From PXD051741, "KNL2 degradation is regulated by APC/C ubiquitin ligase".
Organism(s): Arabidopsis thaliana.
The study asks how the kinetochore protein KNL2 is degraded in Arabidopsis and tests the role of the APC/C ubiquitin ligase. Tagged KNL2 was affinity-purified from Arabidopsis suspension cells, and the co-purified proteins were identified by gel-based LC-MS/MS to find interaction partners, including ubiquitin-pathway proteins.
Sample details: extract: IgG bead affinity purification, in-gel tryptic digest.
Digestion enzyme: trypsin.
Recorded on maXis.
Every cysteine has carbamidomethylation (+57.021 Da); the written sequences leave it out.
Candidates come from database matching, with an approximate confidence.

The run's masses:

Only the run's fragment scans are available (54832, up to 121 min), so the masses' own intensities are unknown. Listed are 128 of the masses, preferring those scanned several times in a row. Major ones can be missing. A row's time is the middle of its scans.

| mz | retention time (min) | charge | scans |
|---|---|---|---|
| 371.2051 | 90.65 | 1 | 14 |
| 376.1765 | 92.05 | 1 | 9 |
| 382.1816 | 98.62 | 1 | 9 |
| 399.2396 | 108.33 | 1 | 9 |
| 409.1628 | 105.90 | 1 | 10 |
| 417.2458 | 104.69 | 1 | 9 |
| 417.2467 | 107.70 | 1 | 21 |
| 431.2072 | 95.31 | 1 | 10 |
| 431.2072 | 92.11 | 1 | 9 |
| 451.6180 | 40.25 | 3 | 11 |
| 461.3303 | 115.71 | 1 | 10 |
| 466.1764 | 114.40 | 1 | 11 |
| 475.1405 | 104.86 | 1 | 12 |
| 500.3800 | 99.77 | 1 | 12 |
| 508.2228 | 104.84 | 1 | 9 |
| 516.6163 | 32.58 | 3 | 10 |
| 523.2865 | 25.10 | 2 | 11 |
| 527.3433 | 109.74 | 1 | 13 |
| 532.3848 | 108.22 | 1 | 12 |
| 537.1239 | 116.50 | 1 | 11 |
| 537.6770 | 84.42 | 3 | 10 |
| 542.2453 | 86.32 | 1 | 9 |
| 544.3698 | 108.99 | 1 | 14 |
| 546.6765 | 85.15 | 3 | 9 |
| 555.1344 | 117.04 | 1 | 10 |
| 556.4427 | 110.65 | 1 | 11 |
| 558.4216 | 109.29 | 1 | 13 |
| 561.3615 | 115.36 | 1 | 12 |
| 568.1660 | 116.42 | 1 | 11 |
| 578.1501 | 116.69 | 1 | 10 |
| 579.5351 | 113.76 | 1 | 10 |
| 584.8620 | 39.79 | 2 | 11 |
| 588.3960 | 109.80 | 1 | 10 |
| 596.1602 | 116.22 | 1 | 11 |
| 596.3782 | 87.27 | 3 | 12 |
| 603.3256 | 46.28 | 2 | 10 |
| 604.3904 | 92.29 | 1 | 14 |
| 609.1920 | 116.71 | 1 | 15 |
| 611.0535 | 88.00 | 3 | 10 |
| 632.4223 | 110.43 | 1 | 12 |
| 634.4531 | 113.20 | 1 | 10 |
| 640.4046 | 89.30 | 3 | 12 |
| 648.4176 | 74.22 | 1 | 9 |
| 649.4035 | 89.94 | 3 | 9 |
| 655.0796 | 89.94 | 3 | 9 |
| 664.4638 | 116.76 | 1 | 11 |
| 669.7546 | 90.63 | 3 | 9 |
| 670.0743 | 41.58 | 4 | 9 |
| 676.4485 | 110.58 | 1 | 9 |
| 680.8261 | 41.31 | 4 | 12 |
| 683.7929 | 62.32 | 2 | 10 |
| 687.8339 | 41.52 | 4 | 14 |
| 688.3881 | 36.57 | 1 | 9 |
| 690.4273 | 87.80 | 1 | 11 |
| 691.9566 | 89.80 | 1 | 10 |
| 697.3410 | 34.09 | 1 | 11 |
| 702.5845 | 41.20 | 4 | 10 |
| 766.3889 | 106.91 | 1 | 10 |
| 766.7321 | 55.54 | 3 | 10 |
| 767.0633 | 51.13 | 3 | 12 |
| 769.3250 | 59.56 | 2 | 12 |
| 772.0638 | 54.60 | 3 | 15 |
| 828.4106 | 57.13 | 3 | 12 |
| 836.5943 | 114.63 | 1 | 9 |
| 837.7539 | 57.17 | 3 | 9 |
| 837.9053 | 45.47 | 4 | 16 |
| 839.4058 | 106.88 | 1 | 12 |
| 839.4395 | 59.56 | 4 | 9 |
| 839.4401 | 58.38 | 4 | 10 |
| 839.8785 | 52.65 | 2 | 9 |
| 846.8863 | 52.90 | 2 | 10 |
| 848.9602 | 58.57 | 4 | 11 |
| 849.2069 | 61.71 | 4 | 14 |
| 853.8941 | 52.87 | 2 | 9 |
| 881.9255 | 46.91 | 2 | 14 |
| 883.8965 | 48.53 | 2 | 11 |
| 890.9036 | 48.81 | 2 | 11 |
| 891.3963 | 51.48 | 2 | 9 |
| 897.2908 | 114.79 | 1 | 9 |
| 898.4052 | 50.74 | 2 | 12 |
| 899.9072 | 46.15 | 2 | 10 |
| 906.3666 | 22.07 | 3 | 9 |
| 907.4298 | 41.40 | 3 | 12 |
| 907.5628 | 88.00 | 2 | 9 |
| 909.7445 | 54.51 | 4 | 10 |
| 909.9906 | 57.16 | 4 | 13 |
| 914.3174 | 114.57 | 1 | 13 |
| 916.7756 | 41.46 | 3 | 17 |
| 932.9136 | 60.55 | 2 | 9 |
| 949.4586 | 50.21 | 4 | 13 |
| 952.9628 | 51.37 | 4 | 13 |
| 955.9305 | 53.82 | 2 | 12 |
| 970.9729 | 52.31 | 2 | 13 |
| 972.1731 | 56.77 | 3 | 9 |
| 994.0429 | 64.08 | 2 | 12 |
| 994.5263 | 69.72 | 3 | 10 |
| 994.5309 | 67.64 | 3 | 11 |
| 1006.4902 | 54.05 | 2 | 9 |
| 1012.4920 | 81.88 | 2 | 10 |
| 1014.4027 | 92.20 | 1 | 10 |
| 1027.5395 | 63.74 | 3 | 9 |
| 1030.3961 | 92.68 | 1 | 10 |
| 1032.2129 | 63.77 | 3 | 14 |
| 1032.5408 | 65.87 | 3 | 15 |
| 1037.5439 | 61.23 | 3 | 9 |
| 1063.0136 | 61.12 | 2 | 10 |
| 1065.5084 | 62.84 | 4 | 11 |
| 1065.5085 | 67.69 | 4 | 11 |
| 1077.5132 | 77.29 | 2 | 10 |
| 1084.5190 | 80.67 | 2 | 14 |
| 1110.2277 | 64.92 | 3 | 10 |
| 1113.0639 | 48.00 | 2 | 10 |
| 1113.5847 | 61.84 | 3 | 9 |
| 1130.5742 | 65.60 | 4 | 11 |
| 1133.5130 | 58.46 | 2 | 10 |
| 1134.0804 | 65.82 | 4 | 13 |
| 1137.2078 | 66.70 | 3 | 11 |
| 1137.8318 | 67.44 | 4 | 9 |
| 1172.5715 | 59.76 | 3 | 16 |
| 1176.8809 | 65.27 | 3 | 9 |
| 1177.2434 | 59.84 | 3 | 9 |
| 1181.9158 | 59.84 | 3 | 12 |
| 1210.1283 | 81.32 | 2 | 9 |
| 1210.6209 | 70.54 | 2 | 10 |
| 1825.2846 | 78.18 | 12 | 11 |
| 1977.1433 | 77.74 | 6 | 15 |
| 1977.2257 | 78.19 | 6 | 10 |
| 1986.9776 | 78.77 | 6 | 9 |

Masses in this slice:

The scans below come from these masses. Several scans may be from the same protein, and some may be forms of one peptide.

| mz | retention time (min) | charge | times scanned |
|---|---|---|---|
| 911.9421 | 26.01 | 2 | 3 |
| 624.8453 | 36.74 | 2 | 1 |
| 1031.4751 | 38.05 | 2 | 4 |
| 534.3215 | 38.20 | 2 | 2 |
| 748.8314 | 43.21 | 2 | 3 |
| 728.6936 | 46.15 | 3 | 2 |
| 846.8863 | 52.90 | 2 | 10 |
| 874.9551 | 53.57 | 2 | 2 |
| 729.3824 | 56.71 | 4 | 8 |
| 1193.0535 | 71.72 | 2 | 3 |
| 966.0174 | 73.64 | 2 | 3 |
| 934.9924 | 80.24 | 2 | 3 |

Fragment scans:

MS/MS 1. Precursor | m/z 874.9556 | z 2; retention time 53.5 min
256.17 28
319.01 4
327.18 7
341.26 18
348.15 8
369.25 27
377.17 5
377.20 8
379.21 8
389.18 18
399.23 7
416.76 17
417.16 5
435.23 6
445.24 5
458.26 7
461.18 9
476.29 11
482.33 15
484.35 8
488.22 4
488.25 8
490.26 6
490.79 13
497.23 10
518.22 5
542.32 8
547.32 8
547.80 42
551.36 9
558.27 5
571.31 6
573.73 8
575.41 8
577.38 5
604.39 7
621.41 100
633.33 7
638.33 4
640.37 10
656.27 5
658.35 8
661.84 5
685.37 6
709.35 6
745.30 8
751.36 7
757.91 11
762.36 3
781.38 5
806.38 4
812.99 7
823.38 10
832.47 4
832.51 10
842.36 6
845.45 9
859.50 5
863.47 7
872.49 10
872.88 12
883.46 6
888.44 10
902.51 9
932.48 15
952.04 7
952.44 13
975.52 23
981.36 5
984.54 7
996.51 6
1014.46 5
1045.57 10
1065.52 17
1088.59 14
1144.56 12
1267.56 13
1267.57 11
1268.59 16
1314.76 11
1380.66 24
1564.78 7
Sequences that fit:
1. IAAILSDIEAEM[Oxidation]VTEK - very strong, 99%
Protein: SH3 domain-containing protein 3 (SH3P3, Q8L7W0)
Annotation: b3 256.17, a4 341.26, b4 369.25, y3 377.20, y4-H2O 458.26, b5 482.33, b6-H2O 551.36, y7 823.38, y9 1065.52, y11 1267.57, y12 1380.66, y14 1564.78

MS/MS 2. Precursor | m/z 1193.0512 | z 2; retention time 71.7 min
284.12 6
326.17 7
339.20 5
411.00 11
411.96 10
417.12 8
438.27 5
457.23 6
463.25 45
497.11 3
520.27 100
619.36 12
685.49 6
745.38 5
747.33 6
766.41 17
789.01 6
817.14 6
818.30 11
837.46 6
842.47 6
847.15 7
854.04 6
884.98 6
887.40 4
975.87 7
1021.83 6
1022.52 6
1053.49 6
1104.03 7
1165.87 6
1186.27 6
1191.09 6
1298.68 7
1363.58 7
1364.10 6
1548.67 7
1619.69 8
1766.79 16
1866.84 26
Sequences that fit:
1. DDYSHAEPATYINAAFVGPLAY - strong, 90%
Protein: Endoglucanase 9 (CEL3, Q9C9H5)
Annotation: internal GPLA 339.20, y4 463.25, y5 520.27, y7 766.41, b7 818.30, y8 837.46, y10 1022.52, y12 1298.68, b12 1363.58, b14 1548.67, b15 1619.69, b16 1766.79

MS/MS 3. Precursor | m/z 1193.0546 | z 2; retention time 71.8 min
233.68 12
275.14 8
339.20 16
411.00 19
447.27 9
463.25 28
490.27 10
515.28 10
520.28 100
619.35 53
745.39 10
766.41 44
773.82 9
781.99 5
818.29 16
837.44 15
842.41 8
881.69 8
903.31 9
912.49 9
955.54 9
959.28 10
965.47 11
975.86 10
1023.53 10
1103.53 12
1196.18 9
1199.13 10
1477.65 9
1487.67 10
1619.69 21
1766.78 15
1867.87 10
Same precursor as scan 2 and at about the same time. Recurring here: that scan's b7, b15, b16, y4, y5, y7 and y8.
Sequences that fit:
1. DDYSHAEPATYINAAFVGPLAY - strong, 90%
Protein: Endoglucanase 9 (CEL3, Q9C9H5)
Annotation: y4 463.25, y5 520.28, y6 619.35, y7 766.41, b7 818.29, y8 837.44, b13 1477.65, b15 1619.69, b16 1766.78

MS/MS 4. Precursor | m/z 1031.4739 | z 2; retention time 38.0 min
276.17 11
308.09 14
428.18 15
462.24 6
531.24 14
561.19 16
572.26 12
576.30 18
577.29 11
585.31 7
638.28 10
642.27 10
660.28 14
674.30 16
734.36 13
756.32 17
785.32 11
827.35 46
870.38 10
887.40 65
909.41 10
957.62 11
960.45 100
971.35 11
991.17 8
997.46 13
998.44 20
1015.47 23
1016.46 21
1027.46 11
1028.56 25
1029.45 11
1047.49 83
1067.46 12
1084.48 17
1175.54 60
Sequences that fit:
1. NVESTENLQSPESANWTR - very strong, 99%
Protein: Large ribosomal subunit protein uL1c (AN1_LOCUS10774, A0A654F199)
Annotation: y2 276.17, y3 462.24, b5 531.24, y4 576.30, b6-H2O 642.27, b6 660.28, y6 734.36, b7-H2O 756.32, b8-NH3 870.38, b8 887.40, y8 960.45, b9-H2O 997.46, b9-NH3 998.44, b9 1015.47, y9 1047.49, b10-H2O 1084.48, y10 1175.54

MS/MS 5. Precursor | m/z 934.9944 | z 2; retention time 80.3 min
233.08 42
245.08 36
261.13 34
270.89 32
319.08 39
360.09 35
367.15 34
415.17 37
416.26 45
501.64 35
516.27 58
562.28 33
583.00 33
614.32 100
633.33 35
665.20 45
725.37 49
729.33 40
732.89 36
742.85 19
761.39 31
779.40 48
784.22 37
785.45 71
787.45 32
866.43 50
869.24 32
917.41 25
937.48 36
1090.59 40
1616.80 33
Sequences that fit:
1. [Delta:H(2)C(2)]-LLYDTFSAFGVIASNPK - weak, 40%
Protein: Splicing factor 3B subunit 4 (AT9943_LOCUS7050, A0A7G2E980), if the peptide is right
Annotation: b3 416.26, y5 516.27, b5-H2O 614.32, b6-H2O 761.39, b6 779.40, y8 785.45, b7 866.43, b8 937.48, y11 1090.59, y15 1616.80

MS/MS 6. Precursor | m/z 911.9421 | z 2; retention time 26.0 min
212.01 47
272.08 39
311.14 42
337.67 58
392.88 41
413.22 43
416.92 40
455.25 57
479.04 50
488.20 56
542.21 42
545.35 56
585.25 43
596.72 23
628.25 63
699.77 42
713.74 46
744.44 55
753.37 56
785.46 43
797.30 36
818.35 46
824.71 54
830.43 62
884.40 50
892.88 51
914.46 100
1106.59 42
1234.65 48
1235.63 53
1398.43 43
Sequences that fit:
1. ATEEGTQTSSSAQGLTVR - strong, 90%
Protein: Eukaryotic translation initiation factor 3 subunit M (C24_LOCUS22223, A0A5S9Y4P9)
Annotation: b5 488.20, y5 545.35, y7 744.44, b8 818.35, y11 1106.59, y12 1234.65

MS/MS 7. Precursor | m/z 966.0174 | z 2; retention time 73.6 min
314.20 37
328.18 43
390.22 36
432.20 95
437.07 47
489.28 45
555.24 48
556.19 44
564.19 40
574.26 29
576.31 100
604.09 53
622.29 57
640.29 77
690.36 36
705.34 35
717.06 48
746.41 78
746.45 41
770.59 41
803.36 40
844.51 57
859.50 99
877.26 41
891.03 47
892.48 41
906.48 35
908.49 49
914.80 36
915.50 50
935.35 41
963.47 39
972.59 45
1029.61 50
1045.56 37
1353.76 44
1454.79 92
Sequences that fit:
1. LDTFYYVGLLGISVGGTR - very strong, 99%
Protein: Aspartyl protease family protein 2 (APF2, Q9LNJ3)
Annotation: y4 390.22, y5 489.28, y6 576.31, b5-H2O 622.29, b5 640.29, y8 746.41, b6 803.36, y9 859.50, y10 972.59, y11 1029.61, y14 1454.79

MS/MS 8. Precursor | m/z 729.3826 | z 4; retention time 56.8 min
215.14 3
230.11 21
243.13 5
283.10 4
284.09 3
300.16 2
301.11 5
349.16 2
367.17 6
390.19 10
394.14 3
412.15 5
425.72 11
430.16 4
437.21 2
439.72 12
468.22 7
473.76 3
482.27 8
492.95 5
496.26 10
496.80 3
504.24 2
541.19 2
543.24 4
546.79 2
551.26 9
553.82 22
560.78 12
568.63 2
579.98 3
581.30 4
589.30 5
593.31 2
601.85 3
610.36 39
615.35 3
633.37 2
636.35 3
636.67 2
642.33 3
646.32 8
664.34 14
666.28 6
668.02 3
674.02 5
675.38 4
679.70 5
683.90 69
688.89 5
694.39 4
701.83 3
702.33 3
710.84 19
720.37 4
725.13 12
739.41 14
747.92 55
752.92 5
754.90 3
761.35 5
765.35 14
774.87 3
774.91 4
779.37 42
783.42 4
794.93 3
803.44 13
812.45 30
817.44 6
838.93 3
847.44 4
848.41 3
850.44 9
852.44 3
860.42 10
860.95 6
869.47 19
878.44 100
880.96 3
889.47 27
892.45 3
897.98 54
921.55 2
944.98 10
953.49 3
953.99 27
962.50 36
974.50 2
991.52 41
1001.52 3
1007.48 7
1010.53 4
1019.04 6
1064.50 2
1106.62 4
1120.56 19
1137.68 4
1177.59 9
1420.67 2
Sequences that fit: no peptide assigned

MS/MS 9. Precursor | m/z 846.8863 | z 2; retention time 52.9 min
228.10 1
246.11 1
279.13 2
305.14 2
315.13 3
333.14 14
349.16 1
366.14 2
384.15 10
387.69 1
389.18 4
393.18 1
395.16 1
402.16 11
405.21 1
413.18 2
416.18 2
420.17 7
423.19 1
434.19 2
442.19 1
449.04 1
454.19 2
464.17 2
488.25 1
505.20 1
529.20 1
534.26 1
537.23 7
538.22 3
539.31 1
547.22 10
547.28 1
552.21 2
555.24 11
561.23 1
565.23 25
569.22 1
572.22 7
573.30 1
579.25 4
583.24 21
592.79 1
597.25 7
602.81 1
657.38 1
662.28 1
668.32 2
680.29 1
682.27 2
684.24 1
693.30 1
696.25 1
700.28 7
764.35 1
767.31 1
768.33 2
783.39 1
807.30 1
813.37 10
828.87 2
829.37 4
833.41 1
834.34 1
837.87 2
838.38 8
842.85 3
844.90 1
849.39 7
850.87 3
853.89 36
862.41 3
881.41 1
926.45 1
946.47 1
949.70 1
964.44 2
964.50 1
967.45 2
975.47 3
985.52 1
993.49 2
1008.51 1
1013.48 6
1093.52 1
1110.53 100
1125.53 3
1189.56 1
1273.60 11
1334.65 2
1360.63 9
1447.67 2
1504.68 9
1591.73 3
Sequences that fit: not identified

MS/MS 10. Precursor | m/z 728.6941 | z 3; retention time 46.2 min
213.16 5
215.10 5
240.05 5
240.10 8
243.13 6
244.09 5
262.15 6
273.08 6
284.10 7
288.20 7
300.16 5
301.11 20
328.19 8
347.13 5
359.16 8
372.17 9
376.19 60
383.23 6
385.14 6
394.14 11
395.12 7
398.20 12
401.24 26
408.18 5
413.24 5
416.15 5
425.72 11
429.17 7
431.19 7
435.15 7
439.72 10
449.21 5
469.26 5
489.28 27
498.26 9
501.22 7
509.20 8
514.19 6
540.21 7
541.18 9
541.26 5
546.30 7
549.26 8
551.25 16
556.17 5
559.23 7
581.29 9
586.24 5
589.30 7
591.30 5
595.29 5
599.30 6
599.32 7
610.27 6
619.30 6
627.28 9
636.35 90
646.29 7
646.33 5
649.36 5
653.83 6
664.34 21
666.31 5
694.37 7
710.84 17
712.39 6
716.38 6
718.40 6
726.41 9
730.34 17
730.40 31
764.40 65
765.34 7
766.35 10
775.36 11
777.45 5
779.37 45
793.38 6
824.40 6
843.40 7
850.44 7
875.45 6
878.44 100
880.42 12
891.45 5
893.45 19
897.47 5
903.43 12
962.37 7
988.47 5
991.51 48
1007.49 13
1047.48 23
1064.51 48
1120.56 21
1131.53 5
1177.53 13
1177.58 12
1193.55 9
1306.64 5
Sequences that fit: no peptide assigned

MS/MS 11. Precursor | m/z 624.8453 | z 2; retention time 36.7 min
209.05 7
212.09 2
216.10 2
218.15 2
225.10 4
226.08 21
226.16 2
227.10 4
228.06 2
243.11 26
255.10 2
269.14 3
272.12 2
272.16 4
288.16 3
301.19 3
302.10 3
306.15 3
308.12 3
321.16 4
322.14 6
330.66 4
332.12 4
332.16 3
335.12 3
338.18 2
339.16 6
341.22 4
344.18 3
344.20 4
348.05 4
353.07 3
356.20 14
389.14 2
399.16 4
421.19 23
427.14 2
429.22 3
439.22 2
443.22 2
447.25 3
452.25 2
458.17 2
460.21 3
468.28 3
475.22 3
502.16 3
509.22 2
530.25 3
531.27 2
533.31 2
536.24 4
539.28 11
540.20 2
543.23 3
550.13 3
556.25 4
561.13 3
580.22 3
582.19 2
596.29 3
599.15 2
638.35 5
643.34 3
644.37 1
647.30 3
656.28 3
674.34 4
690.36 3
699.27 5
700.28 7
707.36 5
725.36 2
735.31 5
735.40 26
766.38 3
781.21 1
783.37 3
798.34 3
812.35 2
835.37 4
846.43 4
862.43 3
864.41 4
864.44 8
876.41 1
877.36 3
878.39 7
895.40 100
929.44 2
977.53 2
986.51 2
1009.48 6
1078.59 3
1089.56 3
Sequences that fit:
1. AVTIEPVSYAAK - strong, 90%
Protein: Large ribosomal subunit protein uL1c (AN1_LOCUS10774, A0A654F199)
Annotation: y2 218.15, b3 272.16, y4 452.25, y10-NH3++ 531.27, y5 539.28, y6 638.35, y7 735.40, y8-H2O 846.43, y8 864.44, y9 977.53, y10 1078.59

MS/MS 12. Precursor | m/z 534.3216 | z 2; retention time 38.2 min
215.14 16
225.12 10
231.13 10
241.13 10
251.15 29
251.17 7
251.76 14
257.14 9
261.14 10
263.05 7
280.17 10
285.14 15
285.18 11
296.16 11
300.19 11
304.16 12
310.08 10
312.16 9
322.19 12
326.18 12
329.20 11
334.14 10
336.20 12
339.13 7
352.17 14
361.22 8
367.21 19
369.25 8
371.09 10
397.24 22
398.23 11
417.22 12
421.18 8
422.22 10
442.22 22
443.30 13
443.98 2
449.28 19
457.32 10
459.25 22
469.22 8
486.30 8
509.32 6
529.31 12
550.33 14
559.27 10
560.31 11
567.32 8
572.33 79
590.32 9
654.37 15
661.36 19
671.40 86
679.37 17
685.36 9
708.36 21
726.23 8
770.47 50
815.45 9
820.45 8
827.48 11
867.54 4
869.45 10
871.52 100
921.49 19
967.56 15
Sequences that fit:
1. VPTVVLHFR - very strong, 99%
Protein: Aspartyl protease family protein 2 (APF2, Q9LNJ3)
Annotation: internal LH 251.15, b3-H2O 280.17, internal TVV 300.19, y2 322.19, y5++ 336.20, a4 369.25, b4 397.24, y3-NH3 442.22, y3 459.25, y4 572.33, y5-NH3 654.37, y5 671.40, y6 770.47, y7 871.52

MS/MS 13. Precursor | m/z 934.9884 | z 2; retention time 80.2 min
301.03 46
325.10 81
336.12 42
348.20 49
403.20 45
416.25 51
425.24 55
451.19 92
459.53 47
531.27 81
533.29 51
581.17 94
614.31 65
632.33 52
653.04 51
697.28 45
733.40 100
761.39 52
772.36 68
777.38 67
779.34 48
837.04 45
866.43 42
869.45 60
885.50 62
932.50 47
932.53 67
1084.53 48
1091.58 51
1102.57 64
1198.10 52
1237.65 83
Sequences that fit:
1. [Delta:H(2)C(2)]-LLYDTFSAFGVIASNPK - weak, 40%
Protein: Splicing factor 3B subunit 4 (AT9943_LOCUS7050, A0A7G2E980), if the peptide is right
Annotation: b3 416.25, b4 531.27, b5-H2O 614.31, b5 632.33, b6-H2O 761.39, b7 866.43, y9 932.53, b9 1084.53, y12 1237.65

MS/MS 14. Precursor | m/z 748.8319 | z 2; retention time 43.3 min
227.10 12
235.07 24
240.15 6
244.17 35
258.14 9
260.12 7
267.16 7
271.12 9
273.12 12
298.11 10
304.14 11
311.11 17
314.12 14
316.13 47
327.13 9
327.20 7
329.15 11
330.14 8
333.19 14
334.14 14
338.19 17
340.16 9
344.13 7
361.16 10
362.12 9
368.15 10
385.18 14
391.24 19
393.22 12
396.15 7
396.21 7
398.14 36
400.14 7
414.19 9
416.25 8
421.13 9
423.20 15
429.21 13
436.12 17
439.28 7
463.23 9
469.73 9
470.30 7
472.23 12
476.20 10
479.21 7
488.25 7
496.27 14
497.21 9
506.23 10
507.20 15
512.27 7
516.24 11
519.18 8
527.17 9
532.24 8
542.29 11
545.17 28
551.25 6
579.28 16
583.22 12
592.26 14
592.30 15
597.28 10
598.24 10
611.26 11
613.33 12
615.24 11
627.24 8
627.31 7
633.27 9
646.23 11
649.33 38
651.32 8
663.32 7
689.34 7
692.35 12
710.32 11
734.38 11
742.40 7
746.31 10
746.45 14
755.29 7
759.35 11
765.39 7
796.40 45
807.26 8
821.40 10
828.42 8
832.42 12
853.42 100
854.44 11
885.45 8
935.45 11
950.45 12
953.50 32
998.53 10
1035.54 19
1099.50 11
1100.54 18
Sequences that fit:
1. M[Oxidation]SYM[Oxidation]VGFGSNFPK - very strong, 99%
Protein: a variant or close relative of Endoglucanase 9 (CEL3, Q9C9H5)
Annotation: b2 235.07, y2 244.17, b3-CH4SO 334.14, y3 391.24, b3 398.14, y4-NH3 488.25, b4-H2O 527.17, b4 545.17, y6 649.33, y7 796.40, y8 853.42, y9-NH3 935.45

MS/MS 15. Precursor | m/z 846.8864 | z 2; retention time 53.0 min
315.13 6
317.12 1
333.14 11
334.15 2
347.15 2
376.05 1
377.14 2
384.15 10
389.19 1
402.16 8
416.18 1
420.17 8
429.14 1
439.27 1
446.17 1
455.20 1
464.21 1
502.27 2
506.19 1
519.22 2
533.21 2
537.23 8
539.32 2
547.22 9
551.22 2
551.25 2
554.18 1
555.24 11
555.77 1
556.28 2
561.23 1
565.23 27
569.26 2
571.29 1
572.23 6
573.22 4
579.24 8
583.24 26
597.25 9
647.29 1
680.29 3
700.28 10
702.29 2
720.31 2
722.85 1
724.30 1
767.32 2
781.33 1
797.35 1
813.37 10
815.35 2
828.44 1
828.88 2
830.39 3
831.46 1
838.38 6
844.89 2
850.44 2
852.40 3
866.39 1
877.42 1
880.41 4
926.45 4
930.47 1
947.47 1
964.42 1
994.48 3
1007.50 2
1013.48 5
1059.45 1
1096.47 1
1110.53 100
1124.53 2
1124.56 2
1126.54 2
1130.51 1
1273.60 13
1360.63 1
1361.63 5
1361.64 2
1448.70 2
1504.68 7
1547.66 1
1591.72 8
Sequences that fit: none found

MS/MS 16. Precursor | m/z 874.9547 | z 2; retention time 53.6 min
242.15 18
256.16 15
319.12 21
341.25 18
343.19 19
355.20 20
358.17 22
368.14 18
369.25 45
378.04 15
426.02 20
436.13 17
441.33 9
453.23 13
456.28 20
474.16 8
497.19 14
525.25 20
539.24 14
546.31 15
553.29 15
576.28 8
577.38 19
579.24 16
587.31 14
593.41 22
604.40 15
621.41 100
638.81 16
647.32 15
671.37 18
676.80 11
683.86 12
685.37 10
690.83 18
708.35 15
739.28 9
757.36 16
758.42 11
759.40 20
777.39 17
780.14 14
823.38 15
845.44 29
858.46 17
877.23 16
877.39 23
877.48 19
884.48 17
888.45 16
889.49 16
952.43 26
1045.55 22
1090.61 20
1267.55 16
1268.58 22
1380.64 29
The same precursor as scan 1 and at about the same time. The peaks in common include that scan's b3, b4, y7, y11 and y12.
Sequences that fit:
1. IAAILSDIEAEM[Oxidation]VTEK - moderate, 70%
Protein: SH3 domain-containing protein 3 (SH3P3, Q8L7W0), if the peptide is right
Annotation: b3 256.16, a4 341.25, b4 369.25, y12++ 690.83, y7 823.38, y8 952.43, y11 1267.55, y12 1380.64

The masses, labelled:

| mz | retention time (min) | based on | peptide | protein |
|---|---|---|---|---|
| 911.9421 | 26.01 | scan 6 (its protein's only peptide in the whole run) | ATEEGTQTSSSAQGLTVR | Eukaryotic translation initiation factor 3 subunit M (A0A5S9Y4P9) (rests on one peptide) |
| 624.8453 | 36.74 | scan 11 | AVTIEPVSYAAK | Large ribosomal subunit protein uL1c (A0A654F199) |
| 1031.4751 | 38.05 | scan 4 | NVESTENLQSPESANWTR | Large ribosomal subunit protein uL1c (A0A654F199) |
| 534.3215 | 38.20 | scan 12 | VPTVVLHFR | APF2 |
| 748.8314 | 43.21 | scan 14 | M[Oxidation]SYM[Oxidation]VGFGSNFPK | a variant or close relative of CEL3 |
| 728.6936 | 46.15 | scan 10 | unlabelled | - |
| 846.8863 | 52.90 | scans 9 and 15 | unlabelled | - |
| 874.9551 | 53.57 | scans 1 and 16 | IAAILSDIEAEM[Oxidation]VTEK | SH3P3 |
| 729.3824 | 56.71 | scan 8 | unlabelled | - |
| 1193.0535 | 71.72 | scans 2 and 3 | DDYSHAEPATYINAAFVGPLAY | CEL3 |
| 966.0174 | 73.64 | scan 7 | LDTFYYVGLLGISVGGTR | APF2 |
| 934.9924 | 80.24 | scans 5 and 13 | [Delta:H(2)C(2)]-LLYDTFSAFGVIASNPK (only a guess) | Splicing factor 3B subunit 4 (A0A7G2E980), if the peptide is right |

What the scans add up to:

- Scans 2, 3 and 14: 2 peptides of Endoglucanase 9 (CEL3, Q9C9H5) or of its close relatives.
- Scans 4 and 11: 2 peptides of Large ribosomal subunit protein uL1c (AN1_LOCUS10774, A0A654F199). These scans cover residues 62-73 and 83-100 of its 417 residues.
- Scans 7 and 12: 2 peptides of Aspartyl protease family protein 2 (APF2, Q9LNJ3). These scans cover residues 326-343 and 415-423 of its 485 residues.